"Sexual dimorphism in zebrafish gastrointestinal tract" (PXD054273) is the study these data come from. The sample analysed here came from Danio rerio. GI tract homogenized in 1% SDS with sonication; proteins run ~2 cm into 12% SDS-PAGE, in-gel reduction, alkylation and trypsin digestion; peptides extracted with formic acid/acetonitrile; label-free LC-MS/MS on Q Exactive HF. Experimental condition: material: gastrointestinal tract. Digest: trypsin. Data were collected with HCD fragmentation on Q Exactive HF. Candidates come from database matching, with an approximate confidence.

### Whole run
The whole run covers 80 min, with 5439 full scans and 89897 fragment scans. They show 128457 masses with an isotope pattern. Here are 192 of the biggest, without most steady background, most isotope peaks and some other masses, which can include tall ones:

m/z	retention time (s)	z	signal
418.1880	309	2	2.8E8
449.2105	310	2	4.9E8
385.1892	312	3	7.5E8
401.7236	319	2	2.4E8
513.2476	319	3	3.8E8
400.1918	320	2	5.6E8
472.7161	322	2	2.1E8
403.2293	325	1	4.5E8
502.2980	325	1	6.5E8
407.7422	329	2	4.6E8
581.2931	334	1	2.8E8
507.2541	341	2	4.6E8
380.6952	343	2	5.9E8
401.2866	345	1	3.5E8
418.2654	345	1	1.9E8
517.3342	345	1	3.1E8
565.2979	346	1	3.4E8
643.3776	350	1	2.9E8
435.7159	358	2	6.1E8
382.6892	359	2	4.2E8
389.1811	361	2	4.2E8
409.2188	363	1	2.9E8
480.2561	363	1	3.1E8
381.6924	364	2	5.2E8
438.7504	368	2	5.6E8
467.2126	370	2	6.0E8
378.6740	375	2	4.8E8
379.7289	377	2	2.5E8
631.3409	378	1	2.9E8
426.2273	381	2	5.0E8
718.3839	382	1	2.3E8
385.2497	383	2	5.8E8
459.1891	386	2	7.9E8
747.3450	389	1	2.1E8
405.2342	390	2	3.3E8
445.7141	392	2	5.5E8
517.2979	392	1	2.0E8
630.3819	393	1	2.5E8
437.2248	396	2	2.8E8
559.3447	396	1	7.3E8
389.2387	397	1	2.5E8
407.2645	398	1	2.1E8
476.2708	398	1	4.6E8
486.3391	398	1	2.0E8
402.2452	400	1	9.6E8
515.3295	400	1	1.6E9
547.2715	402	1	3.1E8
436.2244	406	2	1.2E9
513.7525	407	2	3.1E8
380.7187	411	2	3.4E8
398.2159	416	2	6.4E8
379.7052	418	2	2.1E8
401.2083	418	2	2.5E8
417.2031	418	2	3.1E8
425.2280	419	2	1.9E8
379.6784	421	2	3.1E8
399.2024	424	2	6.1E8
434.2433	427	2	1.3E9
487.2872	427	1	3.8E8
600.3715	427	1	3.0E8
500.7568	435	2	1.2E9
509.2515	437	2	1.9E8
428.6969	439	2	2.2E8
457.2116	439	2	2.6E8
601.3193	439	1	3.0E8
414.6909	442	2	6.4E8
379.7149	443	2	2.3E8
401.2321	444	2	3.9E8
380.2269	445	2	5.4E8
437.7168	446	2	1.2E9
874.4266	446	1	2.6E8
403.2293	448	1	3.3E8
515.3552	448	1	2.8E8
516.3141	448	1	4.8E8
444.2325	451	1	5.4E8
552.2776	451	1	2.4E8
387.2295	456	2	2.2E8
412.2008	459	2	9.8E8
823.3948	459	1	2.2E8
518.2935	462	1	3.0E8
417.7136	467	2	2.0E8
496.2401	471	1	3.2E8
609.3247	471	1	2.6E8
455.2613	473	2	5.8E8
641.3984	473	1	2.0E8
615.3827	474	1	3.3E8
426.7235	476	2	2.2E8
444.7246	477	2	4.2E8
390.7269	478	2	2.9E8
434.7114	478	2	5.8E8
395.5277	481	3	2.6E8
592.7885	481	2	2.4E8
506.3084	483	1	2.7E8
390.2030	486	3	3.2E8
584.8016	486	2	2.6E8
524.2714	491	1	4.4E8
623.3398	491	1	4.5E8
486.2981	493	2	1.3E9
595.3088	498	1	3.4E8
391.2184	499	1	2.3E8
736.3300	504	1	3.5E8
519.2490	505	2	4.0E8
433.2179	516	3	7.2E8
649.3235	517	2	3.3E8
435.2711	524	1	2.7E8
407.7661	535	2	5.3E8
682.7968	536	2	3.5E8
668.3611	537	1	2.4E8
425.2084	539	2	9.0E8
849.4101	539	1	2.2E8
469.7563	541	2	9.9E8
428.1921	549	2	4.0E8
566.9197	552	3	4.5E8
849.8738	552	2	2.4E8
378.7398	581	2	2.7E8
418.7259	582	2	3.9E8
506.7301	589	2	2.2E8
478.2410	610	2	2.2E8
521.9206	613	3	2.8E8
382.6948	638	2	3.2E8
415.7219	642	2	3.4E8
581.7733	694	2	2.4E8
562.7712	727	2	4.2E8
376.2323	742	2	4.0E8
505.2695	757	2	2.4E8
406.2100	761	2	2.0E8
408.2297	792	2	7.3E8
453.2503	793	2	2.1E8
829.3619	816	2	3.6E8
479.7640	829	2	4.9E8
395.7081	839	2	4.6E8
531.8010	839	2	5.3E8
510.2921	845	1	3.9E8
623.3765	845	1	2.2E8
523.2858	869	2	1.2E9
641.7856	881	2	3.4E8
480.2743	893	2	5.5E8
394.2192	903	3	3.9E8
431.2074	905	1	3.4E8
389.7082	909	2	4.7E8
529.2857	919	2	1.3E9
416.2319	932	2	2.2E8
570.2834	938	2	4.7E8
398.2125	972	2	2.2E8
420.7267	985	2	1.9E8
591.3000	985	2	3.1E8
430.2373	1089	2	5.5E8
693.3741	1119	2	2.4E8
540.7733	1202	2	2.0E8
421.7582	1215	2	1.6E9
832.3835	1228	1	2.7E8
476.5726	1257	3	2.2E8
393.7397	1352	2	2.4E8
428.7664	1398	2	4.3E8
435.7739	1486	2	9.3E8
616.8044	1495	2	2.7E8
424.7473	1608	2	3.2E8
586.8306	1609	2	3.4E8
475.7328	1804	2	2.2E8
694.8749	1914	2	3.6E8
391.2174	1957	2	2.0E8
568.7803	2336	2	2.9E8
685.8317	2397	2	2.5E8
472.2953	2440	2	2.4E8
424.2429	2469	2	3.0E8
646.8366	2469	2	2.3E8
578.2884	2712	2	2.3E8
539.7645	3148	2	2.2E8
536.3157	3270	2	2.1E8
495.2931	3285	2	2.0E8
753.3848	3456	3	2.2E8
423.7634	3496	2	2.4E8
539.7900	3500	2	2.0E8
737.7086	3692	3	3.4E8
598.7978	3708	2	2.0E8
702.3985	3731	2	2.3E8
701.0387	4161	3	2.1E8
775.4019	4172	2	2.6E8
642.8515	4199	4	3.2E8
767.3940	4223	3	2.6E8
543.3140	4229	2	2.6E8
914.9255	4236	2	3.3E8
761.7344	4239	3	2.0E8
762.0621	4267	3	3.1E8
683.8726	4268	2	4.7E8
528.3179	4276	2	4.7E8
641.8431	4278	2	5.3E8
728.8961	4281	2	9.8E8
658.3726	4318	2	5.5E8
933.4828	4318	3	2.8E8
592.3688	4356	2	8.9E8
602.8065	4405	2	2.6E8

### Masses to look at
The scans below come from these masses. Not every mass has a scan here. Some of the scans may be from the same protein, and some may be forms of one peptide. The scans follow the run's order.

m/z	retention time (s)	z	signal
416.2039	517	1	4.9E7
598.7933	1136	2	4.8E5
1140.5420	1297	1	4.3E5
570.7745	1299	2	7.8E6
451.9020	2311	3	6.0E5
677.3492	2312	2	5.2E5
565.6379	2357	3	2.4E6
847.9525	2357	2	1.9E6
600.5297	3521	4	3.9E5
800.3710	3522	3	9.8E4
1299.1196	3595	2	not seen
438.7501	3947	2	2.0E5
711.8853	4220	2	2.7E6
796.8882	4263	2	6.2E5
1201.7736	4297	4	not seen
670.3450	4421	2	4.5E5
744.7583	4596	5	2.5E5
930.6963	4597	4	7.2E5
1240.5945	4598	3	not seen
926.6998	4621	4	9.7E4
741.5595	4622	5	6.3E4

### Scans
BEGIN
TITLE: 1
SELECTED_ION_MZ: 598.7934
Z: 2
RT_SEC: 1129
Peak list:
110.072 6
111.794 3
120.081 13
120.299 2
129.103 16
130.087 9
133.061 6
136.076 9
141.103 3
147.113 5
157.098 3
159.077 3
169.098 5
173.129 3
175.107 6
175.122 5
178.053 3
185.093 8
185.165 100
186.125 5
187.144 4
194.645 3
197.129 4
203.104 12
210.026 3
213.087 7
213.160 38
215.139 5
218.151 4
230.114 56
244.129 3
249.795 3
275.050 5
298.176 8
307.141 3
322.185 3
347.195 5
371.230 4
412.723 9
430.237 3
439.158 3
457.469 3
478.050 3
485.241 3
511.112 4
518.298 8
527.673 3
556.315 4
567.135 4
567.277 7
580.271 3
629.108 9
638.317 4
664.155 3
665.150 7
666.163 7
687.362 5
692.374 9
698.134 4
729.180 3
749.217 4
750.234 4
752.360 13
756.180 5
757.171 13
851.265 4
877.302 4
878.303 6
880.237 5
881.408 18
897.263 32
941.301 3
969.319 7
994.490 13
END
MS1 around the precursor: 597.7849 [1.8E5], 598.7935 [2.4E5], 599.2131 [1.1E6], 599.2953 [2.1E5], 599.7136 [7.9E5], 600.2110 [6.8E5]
Matched peaks: 147.113 (y1); 218.151 (y2); 567.277 (y4); 638.317 (y5); 752.360 (y6); 881.408 (y7); 994.490 (y8); 203.104 (b2); 129.103 (y1-H2O); 130.087 (y1-NH3); 185.093 (b2-H2O); 298.176 (b3-H2O); 175.107 (a2); 136.076 (immonium Y)
Candidate: TTIENAYE[Carbamidomethyl]AK - tentative
Source protein: chitinase (chia.1, Q7ZVF1), if the peptide is right

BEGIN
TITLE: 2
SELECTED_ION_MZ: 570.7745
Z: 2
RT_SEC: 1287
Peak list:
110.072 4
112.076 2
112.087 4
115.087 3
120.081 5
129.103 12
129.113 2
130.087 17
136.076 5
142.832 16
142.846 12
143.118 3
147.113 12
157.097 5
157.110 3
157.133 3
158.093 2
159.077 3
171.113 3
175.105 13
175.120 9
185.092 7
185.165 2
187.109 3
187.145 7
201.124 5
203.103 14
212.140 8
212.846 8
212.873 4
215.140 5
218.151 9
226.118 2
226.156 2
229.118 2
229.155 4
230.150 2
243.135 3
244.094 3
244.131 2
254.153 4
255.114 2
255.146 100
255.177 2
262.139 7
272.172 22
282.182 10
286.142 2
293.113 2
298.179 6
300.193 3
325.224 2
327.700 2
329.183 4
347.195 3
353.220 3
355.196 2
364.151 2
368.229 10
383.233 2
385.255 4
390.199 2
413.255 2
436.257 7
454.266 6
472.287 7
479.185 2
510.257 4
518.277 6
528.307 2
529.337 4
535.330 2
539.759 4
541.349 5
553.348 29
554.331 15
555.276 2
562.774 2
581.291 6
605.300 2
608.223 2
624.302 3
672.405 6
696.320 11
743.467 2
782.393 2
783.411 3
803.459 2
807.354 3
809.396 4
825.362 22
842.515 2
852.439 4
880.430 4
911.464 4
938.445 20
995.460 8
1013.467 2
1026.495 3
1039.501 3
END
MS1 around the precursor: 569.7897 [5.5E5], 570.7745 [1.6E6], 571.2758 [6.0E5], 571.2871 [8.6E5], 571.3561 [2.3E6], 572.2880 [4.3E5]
Matched peaks: 147.113 (y1); 218.151 (y2); 347.195 (y3); 510.257 (y4); 581.291 (y5); 696.320 (y6); 825.362 (y7); 938.445 (y8); 1039.501 (y9); 203.103 (b2); 129.103 (y1-H2O); 130.087 (y1-NH3); 201.124 (y2-NH3); 329.183 (y3-H2O); 807.354 (y7-H2O); 185.092 (b2-H2O); 298.179 (b3-H2O); 175.105 (a2); 364.151 (internal-AYE); 136.076 (immonium Y)
Candidate: TTIEN[Deamidated]AYEAK - firm
Source protein: chitinase (chia.1, Q7ZVF1)

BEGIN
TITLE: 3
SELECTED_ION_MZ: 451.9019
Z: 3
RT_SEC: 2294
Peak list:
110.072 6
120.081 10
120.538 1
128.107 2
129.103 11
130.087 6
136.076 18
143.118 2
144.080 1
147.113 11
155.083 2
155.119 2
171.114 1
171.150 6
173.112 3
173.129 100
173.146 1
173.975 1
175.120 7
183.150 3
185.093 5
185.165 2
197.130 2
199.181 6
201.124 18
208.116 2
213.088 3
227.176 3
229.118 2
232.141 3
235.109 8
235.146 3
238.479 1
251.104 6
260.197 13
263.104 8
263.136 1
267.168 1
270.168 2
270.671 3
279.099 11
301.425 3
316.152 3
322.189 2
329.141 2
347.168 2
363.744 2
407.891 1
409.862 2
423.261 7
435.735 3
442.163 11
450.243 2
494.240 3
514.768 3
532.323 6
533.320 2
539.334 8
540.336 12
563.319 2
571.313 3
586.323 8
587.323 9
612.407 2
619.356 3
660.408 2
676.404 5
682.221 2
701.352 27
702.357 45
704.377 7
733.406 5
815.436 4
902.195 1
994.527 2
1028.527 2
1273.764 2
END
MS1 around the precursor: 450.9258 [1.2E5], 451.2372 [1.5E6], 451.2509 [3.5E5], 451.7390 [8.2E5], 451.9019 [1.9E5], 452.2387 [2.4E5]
Matched peaks: 175.120 (y1); 322.189 (y2); 532.323 (y4); 619.356 (y5); 733.406 (y6); 435.735 (y7(2+)); 1028.527 (y9); 514.768 (y9(2+)); 571.313 (y10(2+)); 213.088 (b2); 185.093 (a2); 110.072 (immonium H); 120.081 (immonium F)
Candidate: DPITGHNSPLFR - good
Source protein: chitinase (chia.1, Q7ZVF1)

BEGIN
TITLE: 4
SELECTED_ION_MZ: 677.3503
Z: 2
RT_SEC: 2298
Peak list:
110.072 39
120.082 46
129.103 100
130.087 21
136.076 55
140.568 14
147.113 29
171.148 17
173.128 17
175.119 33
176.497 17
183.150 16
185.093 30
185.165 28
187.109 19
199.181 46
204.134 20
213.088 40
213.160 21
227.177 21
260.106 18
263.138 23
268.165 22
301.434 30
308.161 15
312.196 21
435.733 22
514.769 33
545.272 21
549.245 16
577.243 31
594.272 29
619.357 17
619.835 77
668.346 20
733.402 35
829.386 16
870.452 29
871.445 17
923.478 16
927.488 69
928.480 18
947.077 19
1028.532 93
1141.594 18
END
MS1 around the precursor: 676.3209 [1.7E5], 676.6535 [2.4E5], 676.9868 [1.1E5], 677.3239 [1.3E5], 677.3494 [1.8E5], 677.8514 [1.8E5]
Same neutral mass as scan 3, in a different charge state and at about the same time. Recurring here: that scan's b2, y1, y5, y6, y7(2+), y9 and y9(2+).
Matched peaks: 175.119 (y1); 619.357 (y5); 733.402 (y6); 870.452 (y7); 435.733 (y7(2+)); 927.488 (y8); 1028.532 (y9); 514.769 (y9(2+)); 619.835 (y11(2+)); 213.088 (b2); 308.161 (b3-H2O); 185.093 (a2); 668.346 (precursor-H2O(2+)); 110.072 (immonium H); 120.082 (immonium F)
Candidate: DPITGHNSPLFR - firm
Source protein: chitinase (chia.1, Q7ZVF1)

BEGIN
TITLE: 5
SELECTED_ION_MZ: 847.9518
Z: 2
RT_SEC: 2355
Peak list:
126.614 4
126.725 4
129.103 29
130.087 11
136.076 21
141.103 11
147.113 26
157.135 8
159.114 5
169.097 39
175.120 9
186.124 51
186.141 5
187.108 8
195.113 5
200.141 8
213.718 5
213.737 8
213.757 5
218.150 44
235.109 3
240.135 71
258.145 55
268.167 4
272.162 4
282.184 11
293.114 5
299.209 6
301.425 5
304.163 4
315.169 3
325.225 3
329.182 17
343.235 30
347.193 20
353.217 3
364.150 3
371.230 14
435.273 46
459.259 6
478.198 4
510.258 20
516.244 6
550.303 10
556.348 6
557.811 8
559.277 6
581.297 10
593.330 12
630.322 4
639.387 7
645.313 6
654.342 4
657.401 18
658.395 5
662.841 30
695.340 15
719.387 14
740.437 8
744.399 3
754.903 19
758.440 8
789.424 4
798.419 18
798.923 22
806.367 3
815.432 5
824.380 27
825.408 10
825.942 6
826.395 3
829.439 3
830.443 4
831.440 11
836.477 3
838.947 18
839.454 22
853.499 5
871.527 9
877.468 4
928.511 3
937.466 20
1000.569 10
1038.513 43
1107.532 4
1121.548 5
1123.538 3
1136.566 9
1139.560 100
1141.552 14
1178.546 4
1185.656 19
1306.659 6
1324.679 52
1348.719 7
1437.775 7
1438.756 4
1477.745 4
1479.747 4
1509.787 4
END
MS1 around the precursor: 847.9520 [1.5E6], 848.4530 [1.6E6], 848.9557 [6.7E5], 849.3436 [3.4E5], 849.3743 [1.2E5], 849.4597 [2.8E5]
Compared with scan 2, the neutral mass is about 554.35 Da heavier. Shared peaks include scan 2's y1, y2, y3, y4 and y5.
Matched peaks: 147.113 (y1); 218.150 (y2); 347.193 (y3); 510.258 (y4); 581.297 (y5); 695.340 (y6); 824.380 (y7); 937.466 (y8); 1038.513 (y9); 1139.560 (y10); 1324.679 (y11); 662.841 (y11(2+)); 1437.775 (y12); 719.387 (y12(2+)); 754.903 (y13(2+)); 798.419 (y14(2+)); 187.108 (b2); 258.145 (b3); 371.230 (b4); 556.348 (b5); 657.401 (b6); 758.440 (b7); 871.527 (b8); 1000.569 (b9); 557.811 (b10(2+)); 1185.656 (b11); 593.330 (b11(2+)); 1348.719 (b12); 1477.745 (b13); 129.103 (y1-H2O); 130.087 (y1-NH3); 200.141 (y2-H2O); 329.182 (y3-H2O); 806.367 (y7-H2O); 1121.548 (y10-H2O); 1306.659 (y11-H2O); 169.097 (b2-H2O); 240.135 (b3-H2O); 353.217 (b4-H2O); 639.387 (b6-H2O); 740.437 (b7-H2O); 159.114 (a2); 343.235 (a4); 838.947 (precursor-H2O(2+)); 235.109 (internal-AY); 272.162 (internal-SAI); 293.114 (internal-YE); 299.209 (internal-IK[Carbamidomethyl]); 364.150 (internal-AYE); 478.198 (internal-ENAY); 136.076 (immonium Y); 798.923 (y14(2+) 13C); 839.454 (precursor-H2O(2+) 13C)
Candidate: VSAIK[Carbamidomethyl]TTIENAYEAK - good
Source protein: chitinase (chia.1, Q7ZVF1)

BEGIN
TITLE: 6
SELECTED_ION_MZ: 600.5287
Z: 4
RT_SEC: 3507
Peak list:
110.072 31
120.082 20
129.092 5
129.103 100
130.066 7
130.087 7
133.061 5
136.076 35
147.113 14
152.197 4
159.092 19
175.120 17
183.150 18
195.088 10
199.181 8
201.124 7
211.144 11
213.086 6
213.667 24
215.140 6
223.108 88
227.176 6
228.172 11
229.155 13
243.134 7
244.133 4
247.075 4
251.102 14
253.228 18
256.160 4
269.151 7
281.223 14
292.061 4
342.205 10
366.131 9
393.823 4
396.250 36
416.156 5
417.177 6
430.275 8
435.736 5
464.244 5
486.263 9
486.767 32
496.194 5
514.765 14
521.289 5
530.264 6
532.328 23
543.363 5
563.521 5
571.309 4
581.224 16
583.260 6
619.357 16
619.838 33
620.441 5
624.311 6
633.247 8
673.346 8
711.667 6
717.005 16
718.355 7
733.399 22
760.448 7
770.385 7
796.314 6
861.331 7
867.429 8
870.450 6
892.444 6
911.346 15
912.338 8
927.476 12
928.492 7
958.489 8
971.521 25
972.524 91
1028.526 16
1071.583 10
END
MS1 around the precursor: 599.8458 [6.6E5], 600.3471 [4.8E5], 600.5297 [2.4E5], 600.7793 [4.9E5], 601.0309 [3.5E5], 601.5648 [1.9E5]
Compared with scan 4, this peptide measures about 1045.40 Da heavier. Shared peaks include scan 4's y5, y6, y7, y7(2+), y8, y9, y9(2+) and y11(2+).
Matched peaks: 175.120 (y1); 532.328 (y4); 619.357 (y5); 733.399 (y6); 870.450 (y7); 435.736 (y7(2+)); 927.476 (y8); 464.244 (y8(2+)); 1028.526 (y9); 514.765 (y9(2+)); 571.309 (y10(2+)); 619.838 (y11(2+)); 770.385 (y13(2+)); 867.429 (y15(2+)); 624.311 (y16(3+)); 717.005 (y18(3+)); 251.102 (b2); 366.131 (b3); 581.224 (b9(2+)); 223.108 (a2); 416.156 (internal-DYH); 496.194 (internal-GHWD); 110.072 (immonium H); 120.082 (immonium F); 136.076 (immonium Y); 159.092 (immonium W)
Candidate: SYDYHGHWDPITGHNSPLFR - firm
Source protein: chitinase (chia.1, Q7ZVF1)

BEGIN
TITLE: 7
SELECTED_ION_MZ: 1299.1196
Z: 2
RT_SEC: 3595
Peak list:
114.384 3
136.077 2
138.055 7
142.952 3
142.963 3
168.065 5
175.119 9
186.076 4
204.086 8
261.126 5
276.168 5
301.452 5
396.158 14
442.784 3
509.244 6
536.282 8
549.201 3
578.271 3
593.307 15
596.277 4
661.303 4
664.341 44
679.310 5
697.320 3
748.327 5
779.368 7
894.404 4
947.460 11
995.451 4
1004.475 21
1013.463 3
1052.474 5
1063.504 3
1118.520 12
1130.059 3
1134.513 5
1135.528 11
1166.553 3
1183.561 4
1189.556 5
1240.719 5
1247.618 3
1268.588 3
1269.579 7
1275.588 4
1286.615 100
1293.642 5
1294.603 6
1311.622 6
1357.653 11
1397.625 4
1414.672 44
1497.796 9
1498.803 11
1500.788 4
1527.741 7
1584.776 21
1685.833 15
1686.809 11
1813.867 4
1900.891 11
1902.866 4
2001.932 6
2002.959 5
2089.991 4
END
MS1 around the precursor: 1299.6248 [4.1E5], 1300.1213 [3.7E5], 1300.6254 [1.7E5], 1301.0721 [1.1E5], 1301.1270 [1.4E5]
Matched peaks: 175.119 (y1); 276.168 (y2); 536.282 (y4); 593.307 (y5); 664.341 (y6); 779.368 (y7); 947.460 (y9); 1004.475 (y10); 1118.520 (y11); 1189.556 (y12); 1286.615 (y13); 1357.653 (y14); 1414.672 (y15); 1527.741 (y16); 1584.776 (y17); 1685.833 (y18); 1813.867 (y19); 1900.891 (y20); 2001.932 (y21); 396.158 (b3); 509.244 (b4); 596.277 (b5); 697.320 (b6); 1013.463 (b9); 1183.561 (b11); 1311.622 (b13); 1268.588 (y13-H2O); 1269.579 (y13-NH3); 1397.625 (y15-NH3); 578.271 (b5-H2O); 679.310 (b6-H2O); 894.404 (b8-H2O); 995.451 (b9-H2O); 1052.474 (b10-H2O); 1166.553 (b11-NH3); 1247.618 (b13-CH4SO); 1294.603 (b13-NH3); 261.126 (internal-M[Oxidation]L); 136.077 (immonium Y)
Candidate: TFM[Oxidation]LSTSQTGLGAPANGPADAGPYTR - firm
Source protein: chitinase (chia.1, Q7ZVF1)

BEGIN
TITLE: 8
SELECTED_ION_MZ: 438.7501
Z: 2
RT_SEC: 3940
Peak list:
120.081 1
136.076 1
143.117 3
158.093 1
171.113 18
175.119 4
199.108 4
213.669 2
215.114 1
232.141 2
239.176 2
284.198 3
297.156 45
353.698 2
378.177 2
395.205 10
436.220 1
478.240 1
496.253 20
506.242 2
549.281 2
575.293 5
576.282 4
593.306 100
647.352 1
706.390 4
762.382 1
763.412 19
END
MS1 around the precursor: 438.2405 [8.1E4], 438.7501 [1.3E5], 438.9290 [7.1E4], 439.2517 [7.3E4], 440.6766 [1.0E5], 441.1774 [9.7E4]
Matched peaks: 175.119 (y1); 232.141 (y2); 395.205 (y3); 496.253 (y4); 593.306 (y5); 297.156 (y5(2+)); 706.390 (y6); 353.698 (y6(2+)); 763.412 (y7); 171.113 (b2); 284.198 (b3); 158.093 (y1-NH3); 215.114 (y2-NH3); 378.177 (y3-NH3); 478.240 (y4-H2O); 575.293 (y5-H2O); 576.282 (y5-NH3); 143.117 (a2); 199.108 (internal-PT); 136.076 (immonium Y)
Candidate: LGLPTYGR - firm
Source protein: chitinase (chia.1, Q7ZVF1)

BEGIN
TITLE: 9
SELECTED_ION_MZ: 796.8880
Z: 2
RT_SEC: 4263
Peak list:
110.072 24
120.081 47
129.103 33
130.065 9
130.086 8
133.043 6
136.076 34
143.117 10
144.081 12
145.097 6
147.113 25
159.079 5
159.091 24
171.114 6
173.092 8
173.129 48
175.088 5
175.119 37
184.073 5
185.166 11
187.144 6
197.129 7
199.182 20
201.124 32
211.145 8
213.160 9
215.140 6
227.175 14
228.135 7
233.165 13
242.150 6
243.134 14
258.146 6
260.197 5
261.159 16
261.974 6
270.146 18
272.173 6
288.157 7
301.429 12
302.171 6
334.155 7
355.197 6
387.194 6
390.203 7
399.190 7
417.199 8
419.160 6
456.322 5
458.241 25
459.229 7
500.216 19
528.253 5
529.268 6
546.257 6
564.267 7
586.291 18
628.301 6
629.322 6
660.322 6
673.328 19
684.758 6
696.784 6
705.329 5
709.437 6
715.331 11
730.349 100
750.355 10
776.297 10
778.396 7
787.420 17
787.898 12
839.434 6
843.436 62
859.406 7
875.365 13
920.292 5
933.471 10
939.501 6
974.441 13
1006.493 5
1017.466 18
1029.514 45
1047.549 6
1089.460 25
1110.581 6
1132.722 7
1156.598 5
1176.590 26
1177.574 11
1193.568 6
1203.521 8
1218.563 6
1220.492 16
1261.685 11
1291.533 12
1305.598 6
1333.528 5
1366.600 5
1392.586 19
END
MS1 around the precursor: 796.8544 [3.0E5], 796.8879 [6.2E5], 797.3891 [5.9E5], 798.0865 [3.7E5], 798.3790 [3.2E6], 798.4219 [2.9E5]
Matched peaks: 175.119 (y1); 458.241 (y4); 529.268 (y5); 586.291 (y6); 673.328 (y7); 730.349 (y8); 843.436 (y9); 1029.514 (y10); 1176.590 (y11); 288.157 (b3); 417.199 (b4); 564.267 (b5); 750.355 (b6); 270.146 (b3-H2O); 399.190 (b4-H2O); 546.257 (b5-H2O); 258.146 (internal-LGS); 390.203 (internal-LEF); 120.081 (immonium F); 159.091 (immonium W)
Candidate: SSLEFWLGSGAPADR - firm
Source protein: chitinase (chia.1, Q7ZVF1)

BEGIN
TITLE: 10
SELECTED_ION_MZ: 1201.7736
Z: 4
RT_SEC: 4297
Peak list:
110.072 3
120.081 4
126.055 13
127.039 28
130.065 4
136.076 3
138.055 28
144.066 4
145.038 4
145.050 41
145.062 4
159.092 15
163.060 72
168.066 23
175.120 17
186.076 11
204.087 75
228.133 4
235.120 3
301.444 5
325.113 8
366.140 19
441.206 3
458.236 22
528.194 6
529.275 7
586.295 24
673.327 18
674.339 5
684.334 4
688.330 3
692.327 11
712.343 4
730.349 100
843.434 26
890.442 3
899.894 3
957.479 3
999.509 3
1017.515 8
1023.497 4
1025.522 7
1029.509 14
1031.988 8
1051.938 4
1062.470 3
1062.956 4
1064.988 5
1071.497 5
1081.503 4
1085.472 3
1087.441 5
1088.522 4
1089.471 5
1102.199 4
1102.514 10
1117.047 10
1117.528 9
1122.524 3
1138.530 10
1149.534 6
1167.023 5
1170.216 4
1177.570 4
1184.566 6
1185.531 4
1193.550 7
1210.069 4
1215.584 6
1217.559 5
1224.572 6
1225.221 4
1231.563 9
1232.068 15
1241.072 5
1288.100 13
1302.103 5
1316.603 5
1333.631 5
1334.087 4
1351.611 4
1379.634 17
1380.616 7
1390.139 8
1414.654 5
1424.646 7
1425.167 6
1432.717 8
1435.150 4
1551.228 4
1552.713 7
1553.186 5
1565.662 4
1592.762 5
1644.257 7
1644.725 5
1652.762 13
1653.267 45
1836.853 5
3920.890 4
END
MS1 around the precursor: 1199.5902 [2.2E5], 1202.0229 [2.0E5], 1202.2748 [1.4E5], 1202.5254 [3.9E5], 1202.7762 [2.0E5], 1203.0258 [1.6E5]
Matched peaks: 175.120 (y1); 458.236 (y4); 529.275 (y5); 586.295 (y6); 673.327 (y7); 730.349 (y8); 843.434 (y9); 1029.509 (y10); 1592.762 (y15); 441.206 (y4-NH3); 712.343 (y8-H2O); 1177.570 (b21-H2O(2+)); 138.055 (HexNAc fragment oxonium); 144.066 (HexNAc fragment oxonium); 168.066 (HexNAc-2H2O oxonium); 186.076 (HexNAc-H2O oxonium); 204.087 (HexNAc oxonium); 366.140 (HexHexNAc oxonium); 528.194 (Hex2HexNAc oxonium); 1102.199 (Y1(3+)); 1551.228 (Y0(2+)); 145.062 (internal-GS); 228.133 (internal-NI); 110.072 (immonium H); 120.081 (immonium F); 159.092 (immonium W)
Candidate: SSFDTGSIVHHNIN[Glycan:HexNAc2Hex8]SSLEFWLGSGAPADR - good
Source protein: chitinase (chia.1, Q7ZVF1)

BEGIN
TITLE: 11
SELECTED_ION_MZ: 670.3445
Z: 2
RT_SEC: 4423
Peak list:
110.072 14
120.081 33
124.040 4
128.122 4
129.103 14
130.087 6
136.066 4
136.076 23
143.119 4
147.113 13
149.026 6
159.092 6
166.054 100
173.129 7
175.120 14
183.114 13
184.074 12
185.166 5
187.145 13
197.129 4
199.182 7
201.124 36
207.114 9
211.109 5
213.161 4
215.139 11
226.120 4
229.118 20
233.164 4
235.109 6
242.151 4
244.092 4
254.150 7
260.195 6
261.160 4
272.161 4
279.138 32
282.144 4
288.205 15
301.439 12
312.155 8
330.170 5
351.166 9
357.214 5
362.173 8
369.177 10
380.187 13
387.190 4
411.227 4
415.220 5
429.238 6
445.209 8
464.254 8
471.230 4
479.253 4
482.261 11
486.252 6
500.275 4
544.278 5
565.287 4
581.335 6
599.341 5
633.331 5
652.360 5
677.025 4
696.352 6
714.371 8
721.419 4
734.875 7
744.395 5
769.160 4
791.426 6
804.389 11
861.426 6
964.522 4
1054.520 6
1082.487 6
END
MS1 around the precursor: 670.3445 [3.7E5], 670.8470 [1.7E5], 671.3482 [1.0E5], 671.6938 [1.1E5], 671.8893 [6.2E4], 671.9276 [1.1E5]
Matched peaks: 166.054 (y1); 279.138 (y2); 380.187 (y3); 479.253 (y4); 229.118 (b2); 387.190 (b4); 500.275 (b5); 599.341 (b6); 714.371 (b7); 861.426 (b8); 215.139 (y2-CH4SO); 362.173 (y3-H2O); 211.109 (b2-H2O); 282.144 (b3-H2O); 369.177 (b4-H2O); 482.261 (b5-H2O); 581.335 (b6-H2O); 696.352 (b7-H2O); 201.124 (a2); 272.161 (a3); 185.166 (internal-LV-CO); 213.161 (internal-LV); 415.220 (internal-SLVD); 120.081 (immonium F)
Candidate: EVASLVDFVTIM[Oxidation] - firm
Source protein: chitinase (chia.1, Q7ZVF1)

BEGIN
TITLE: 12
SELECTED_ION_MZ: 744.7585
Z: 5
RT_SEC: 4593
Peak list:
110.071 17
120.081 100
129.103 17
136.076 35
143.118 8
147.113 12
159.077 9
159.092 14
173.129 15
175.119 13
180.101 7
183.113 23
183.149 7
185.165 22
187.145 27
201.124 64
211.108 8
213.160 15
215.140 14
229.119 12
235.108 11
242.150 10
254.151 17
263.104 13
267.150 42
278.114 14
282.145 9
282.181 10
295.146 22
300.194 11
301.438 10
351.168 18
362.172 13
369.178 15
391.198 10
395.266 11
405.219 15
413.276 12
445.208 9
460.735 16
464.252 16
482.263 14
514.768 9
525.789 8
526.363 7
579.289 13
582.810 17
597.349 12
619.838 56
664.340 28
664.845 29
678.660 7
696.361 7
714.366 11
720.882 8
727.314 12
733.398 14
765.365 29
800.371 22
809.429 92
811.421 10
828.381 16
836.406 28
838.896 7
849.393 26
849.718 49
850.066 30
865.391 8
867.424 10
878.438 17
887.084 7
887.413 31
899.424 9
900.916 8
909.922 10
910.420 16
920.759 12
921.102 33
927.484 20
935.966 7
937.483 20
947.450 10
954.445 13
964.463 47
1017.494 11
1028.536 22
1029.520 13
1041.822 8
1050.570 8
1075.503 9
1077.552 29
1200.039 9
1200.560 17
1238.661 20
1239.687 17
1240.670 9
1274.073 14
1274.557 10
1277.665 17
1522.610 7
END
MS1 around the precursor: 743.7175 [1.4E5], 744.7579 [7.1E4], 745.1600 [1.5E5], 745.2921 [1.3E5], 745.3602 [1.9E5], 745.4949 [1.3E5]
Relative to scan 6, the neutral mass is about 1320.67 Da heavier. Recurring here: that scan's y1, y6, y8, y8(2+), y9, y9(2+), y11(2+) and y15(2+).
Matched peaks: 175.119 (y1); 733.398 (y6); 927.484 (y8); 464.252 (y8(2+)); 1028.536 (y9); 514.768 (y9(2+)); 1238.661 (y11); 619.838 (y11(2+)); 867.424 (y15(2+)); 935.966 (y16(2+)); 1017.494 (y17(2+)); 678.660 (y17(3+)); 1200.039 (y20(2+)); 800.371 (y20(3+)); 849.393 (y21(3+)); 887.084 (y22(3+)); 920.759 (y23(3+)); 229.119 (b2); 714.366 (b7); 211.108 (b2-H2O); 282.145 (b3-H2O); 369.178 (b4-H2O); 482.263 (b5-H2O); 696.361 (b7-H2O); 201.124 (a2); 282.181 (internal-SLV-H2O); 300.194 (internal-SLV); 362.172 (internal-VDF); 110.071 (immonium H); 120.081 (immonium F); 136.076 (immonium Y); 159.092 (immonium W)
Candidate: EVASLVDFVTIM[Oxidation]SYDYHGHWDPITGHNSPLFR - good
Source protein: chitinase (chia.1, Q7ZVF1)

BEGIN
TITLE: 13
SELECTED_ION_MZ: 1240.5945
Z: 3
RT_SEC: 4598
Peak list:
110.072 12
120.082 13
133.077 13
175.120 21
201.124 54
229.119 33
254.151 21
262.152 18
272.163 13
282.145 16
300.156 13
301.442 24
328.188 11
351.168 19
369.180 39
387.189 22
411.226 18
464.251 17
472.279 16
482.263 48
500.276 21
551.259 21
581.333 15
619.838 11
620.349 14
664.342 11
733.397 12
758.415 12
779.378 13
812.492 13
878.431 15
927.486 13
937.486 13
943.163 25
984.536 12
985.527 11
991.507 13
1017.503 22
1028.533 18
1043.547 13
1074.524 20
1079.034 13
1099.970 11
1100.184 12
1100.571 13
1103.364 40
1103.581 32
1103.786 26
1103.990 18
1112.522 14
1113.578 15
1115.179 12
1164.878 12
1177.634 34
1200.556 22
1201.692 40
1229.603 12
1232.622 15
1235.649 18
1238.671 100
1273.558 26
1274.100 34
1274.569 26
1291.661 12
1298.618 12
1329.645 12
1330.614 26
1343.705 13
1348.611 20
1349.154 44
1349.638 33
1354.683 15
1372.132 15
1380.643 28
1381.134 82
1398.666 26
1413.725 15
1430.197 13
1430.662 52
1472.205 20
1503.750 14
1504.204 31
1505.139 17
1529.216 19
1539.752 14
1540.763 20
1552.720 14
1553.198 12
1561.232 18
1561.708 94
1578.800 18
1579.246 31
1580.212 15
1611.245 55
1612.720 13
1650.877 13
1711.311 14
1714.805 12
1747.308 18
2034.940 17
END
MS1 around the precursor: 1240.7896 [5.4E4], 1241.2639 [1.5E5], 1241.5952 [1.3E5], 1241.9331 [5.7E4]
The same neutral mass as scan 12, in a different charge state and at about the same time. Shared peaks include that scan's y1, y6, y8, y8(2+), y9, y11, y11(2+) and y17(2+).
Matched peaks: 175.120 (y1); 733.397 (y6); 927.486 (y8); 464.251 (y8(2+)); 1028.533 (y9); 1238.671 (y11); 619.838 (y11(2+)); 1539.752 (y13); 1017.503 (y17(2+)); 1273.558 (y21(2+)); 1380.643 (y23(2+)); 1430.197 (y24(2+)); 1561.232 (y26(2+)); 229.119 (b2); 300.156 (b3); 387.189 (b4); 500.276 (b5); 1372.132 (y23-NH3(2+)); 1529.216 (y26-CH4SO(2+)); 1552.720 (y26-NH3(2+)); 282.145 (b3-H2O); 369.180 (b4-H2O); 482.263 (b5-H2O); 581.333 (b6-H2O); 1043.547 (b10-H2O); 201.124 (a2); 272.163 (a3); 472.279 (a5); 328.188 (internal-LVD); 110.072 (immonium H); 120.082 (immonium F); 1381.134 (y23(2+) 13C); 1540.763 (y13 13C)
Candidate: EVASLVDFVTIM[Oxidation]SYDYHGHWDPITGHNSPLFR - good
Source protein: chitinase (chia.1, Q7ZVF1)

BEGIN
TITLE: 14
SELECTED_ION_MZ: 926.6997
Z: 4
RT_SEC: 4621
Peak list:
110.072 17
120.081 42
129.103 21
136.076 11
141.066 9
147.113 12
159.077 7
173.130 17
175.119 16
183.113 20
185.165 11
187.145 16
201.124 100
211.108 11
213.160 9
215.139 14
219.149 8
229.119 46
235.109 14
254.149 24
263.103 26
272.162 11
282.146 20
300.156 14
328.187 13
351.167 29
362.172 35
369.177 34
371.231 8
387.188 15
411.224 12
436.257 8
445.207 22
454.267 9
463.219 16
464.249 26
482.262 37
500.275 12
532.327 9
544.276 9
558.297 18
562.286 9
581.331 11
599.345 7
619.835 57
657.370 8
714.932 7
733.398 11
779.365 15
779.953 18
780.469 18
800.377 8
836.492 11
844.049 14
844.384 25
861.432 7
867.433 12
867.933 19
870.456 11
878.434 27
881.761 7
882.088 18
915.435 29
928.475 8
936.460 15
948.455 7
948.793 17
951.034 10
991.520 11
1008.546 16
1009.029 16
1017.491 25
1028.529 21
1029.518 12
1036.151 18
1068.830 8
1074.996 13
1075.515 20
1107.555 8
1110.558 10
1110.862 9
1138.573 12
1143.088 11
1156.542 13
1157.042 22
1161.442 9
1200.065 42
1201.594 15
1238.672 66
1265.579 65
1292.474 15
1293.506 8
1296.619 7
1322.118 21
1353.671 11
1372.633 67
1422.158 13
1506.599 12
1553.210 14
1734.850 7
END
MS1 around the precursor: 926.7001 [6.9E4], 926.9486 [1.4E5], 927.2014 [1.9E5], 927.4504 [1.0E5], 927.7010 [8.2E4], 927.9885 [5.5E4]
Relative to scan 12, this peptide measures about 15.99 Da lighter. Recurring here: scan 12's y8(2+), y9, y11, y11(2+), y15(2+), y17(2+), y20(2+) and y20(3+). Moved by the same mass, divided by the ion's charge: scan 12's y21(3+) to 844.049, y22(3+) to 881.761, y23(3+) to 915.435.
Matched peaks: 175.119 (y1); 532.327 (y4); 733.398 (y6); 870.456 (y7); 464.249 (y8(2+)); 1028.529 (y9); 1238.672 (y11); 619.835 (y11(2+)); 1353.671 (y12); 867.433 (y15(2+)); 1017.491 (y17(2+)); 1074.996 (y18(2+)); 1156.542 (y19(2+)); 1200.065 (y20(2+)); 800.377 (y20(3+)); 1265.579 (y21(2+)); 844.049 (y21(3+)); 1322.118 (y22(2+)); 881.761 (y22(3+)); 1372.633 (y23(2+)); 915.435 (y23(3+)); 1422.158 (y24(2+)); 948.455 (y24(3+)); 1553.210 (y26(2+)); 1068.830 (y27(3+)); 229.119 (b2); 300.156 (b3); 387.188 (b4); 500.275 (b5); 599.345 (b6); 861.432 (b8); 211.108 (b2-H2O); 282.146 (b3-H2O); 369.177 (b4-H2O); 482.262 (b5-H2O); 581.331 (b6-H2O); 201.124 (a2); 272.162 (a3); 141.066 (internal-AS-H2O); 159.077 (internal-AS); 185.165 (internal-LV-CO); 187.145 (internal-TI-CO); 213.160 (internal-LV); 215.139 (internal-TI); 235.109 (internal-DF-CO); 263.103 (internal-DF); 328.187 (internal-LVD); 362.172 (internal-VDF); 371.231 (internal-VASL); 463.219 (internal-DFVT); 110.072 (immonium H); 120.081 (immonium F); 136.076 (immonium Y); 844.384 (y21(3+) 13C); 867.933 (y15(2+) 13C); 882.088 (y22(3+) 13C); 948.793 (y24(3+) 13C); 1157.042 (y19(2+) 13C)
Candidate: EVASLVDFVTIMSYDYHGHWDPITGHNSPLFR - firm
Source protein: chitinase (chia.1, Q7ZVF1)

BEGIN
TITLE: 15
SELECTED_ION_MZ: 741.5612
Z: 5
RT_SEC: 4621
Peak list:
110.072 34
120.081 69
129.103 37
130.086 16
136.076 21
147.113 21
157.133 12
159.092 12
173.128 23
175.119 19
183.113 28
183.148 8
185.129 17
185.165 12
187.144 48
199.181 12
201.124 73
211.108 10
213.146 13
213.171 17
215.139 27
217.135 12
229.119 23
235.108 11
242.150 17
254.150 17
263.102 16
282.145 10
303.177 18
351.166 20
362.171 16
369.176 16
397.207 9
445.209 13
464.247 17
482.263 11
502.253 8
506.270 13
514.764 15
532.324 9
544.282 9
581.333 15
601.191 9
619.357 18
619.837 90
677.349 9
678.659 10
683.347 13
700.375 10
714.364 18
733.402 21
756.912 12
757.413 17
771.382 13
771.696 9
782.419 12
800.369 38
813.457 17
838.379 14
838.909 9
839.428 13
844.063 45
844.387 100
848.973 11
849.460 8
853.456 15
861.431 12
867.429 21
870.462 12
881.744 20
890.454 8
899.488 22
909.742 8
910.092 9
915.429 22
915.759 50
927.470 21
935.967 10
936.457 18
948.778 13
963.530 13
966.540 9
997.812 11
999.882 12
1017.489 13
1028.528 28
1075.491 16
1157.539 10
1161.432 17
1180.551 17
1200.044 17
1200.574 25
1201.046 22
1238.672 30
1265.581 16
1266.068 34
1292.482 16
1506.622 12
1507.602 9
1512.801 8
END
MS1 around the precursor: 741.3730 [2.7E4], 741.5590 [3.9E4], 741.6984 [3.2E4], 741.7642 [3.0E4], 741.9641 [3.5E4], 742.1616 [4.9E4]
Same neutral mass as scan 14, in a different charge state and at about the same time. Recurring here: scan 14's y15(2+), y17(2+), y20(2+), y20(3+), y21(2+), y21(3+), y22(3+) and y23(3+).
Matched peaks: 175.119 (y1); 532.324 (y4); 619.357 (y5); 733.402 (y6); 870.462 (y7); 927.470 (y8); 464.247 (y8(2+)); 1028.528 (y9); 514.764 (y9(2+)); 1238.672 (y11); 619.837 (y11(2+)); 677.349 (y12(2+)); 838.909 (y14(2+)); 867.429 (y15(2+)); 935.967 (y16(2+)); 1017.489 (y17(2+)); 678.659 (y17(3+)); 1200.044 (y20(2+)); 800.369 (y20(3+)); 1265.581 (y21(2+)); 844.063 (y21(3+)); 881.744 (y22(3+)); 915.429 (y23(3+)); 229.119 (b2); 714.364 (b7); 861.431 (b8); 211.108 (b2-H2O); 282.145 (b3-H2O); 369.176 (b4-H2O); 482.263 (b5-H2O); 581.333 (b6-H2O); 201.124 (a2); 187.144 (internal-TI-CO); 215.139 (internal-TI); 235.108 (internal-DF-CO); 263.102 (internal-DF); 362.171 (internal-VDF); 506.270 (internal-PITGH); 110.072 (immonium H); 120.081 (immonium F); 136.076 (immonium Y); 159.092 (immonium W); 915.759 (y23(3+) 13C)
Candidate: EVASLVDFVTIMSYDYHGHWDPITGHNSPLFR - firm
Source protein: chitinase (chia.1, Q7ZVF1)

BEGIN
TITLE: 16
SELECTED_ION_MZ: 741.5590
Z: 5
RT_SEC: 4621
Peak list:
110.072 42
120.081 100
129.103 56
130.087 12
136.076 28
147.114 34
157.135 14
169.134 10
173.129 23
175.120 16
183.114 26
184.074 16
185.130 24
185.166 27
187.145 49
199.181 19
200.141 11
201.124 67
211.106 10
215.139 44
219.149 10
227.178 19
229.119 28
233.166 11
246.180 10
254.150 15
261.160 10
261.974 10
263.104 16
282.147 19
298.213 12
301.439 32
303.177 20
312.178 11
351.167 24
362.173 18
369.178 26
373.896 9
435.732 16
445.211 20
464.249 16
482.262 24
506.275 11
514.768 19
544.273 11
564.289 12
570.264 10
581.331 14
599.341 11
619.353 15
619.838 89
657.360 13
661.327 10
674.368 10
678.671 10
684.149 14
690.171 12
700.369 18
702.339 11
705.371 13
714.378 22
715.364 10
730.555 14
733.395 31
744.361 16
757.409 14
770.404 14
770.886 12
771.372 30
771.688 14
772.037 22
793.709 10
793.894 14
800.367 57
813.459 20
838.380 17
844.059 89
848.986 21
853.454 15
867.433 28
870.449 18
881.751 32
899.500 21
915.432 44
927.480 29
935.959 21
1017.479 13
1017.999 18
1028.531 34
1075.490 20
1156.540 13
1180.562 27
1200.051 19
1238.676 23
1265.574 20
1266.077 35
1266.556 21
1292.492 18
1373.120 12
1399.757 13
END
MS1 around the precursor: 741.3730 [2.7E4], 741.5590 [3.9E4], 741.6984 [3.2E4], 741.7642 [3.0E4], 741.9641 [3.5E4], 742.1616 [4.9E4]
Same precursor as scan 15 and at about the same time. The peaks in common include that scan's y17(2+), y17(3+), y20(2+), y20(3+), y21(2+), y21(3+), y22(3+) and y23(3+).
Matched peaks: 175.120 (y1); 619.353 (y5); 733.395 (y6); 870.449 (y7); 435.732 (y7(2+)); 927.480 (y8); 464.249 (y8(2+)); 1028.531 (y9); 514.768 (y9(2+)); 1238.676 (y11); 619.838 (y11(2+)); 867.433 (y15(2+)); 935.959 (y16(2+)); 1017.479 (y17(2+)); 678.671 (y17(3+)); 1156.540 (y19(2+)); 771.372 (y19(3+)); 1200.051 (y20(2+)); 800.367 (y20(3+)); 1265.574 (y21(2+)); 844.059 (y21(3+)); 881.751 (y22(3+)); 915.432 (y23(3+)); 229.119 (b2); 599.341 (b6); 714.378 (b7); 211.106 (b2-H2O); 282.147 (b3-H2O); 369.178 (b4-H2O); 482.262 (b5-H2O); 581.331 (b6-H2O); 201.124 (a2); 187.145 (internal-TI-CO); 215.139 (internal-TI); 233.166 (internal-LF-CO); 261.160 (internal-LF); 263.104 (internal-DF); 362.173 (internal-VDF); 506.275 (internal-PITGH); 110.072 (immonium H); 120.081 (immonium F); 136.076 (immonium Y); 1266.077 (y21(2+) 13C)
Candidate: EVASLVDFVTIMSYDYHGHWDPITGHNSPLFR - firm
Source protein: chitinase (chia.1, Q7ZVF1)

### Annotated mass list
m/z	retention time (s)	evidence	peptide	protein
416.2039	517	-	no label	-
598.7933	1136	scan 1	TTIENAYE[Carbamidomethyl]AK (only a guess)	chia.1, if the peptide is right
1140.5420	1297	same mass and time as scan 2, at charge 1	TTIEN[Deamidated]AYEAK	chia.1
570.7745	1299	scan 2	TTIEN[Deamidated]AYEAK	chia.1
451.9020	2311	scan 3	DPITGHNSPLFR	chia.1
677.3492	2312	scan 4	DPITGHNSPLFR	chia.1
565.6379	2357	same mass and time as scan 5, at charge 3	VSAIK[Carbamidomethyl]TTIENAYEAK	chia.1
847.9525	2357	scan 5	VSAIK[Carbamidomethyl]TTIENAYEAK	chia.1
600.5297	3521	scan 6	SYDYHGHWDPITGHNSPLFR	chia.1
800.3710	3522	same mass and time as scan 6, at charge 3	SYDYHGHWDPITGHNSPLFR	chia.1
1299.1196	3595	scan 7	TFM[Oxidation]LSTSQTGLGAPANGPADAGPYTR	chia.1
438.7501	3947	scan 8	LGLPTYGR	chia.1
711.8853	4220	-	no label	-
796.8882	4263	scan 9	SSLEFWLGSGAPADR	chia.1
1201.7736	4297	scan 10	SSFDTGSIVHHNIN[Glycan:HexNAc2Hex8]SSLEFWLGSGAPADR	chia.1
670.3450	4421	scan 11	EVASLVDFVTIM[Oxidation]	chia.1
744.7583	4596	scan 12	EVASLVDFVTIM[Oxidation]SYDYHGHWDPITGHNSPLFR	chia.1
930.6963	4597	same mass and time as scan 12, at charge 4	EVASLVDFVTIM[Oxidation]SYDYHGHWDPITGHNSPLFR	chia.1
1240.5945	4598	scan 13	EVASLVDFVTIM[Oxidation]SYDYHGHWDPITGHNSPLFR	chia.1
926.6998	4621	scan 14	EVASLVDFVTIMSYDYHGHWDPITGHNSPLFR	chia.1
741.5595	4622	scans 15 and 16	EVASLVDFVTIMSYDYHGHWDPITGHNSPLFR	chia.1

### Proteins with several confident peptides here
- Scans 2, 3, 4, 5, 6, 7, 8, 9, 10, 11, 12, 13, 14, 15 and 16: 10 peptides of chitinase (chia.1, Q7ZVF1). These scans cover residues 185-260 and 263-296 of its 455 residues. Scan 1 may belong here too.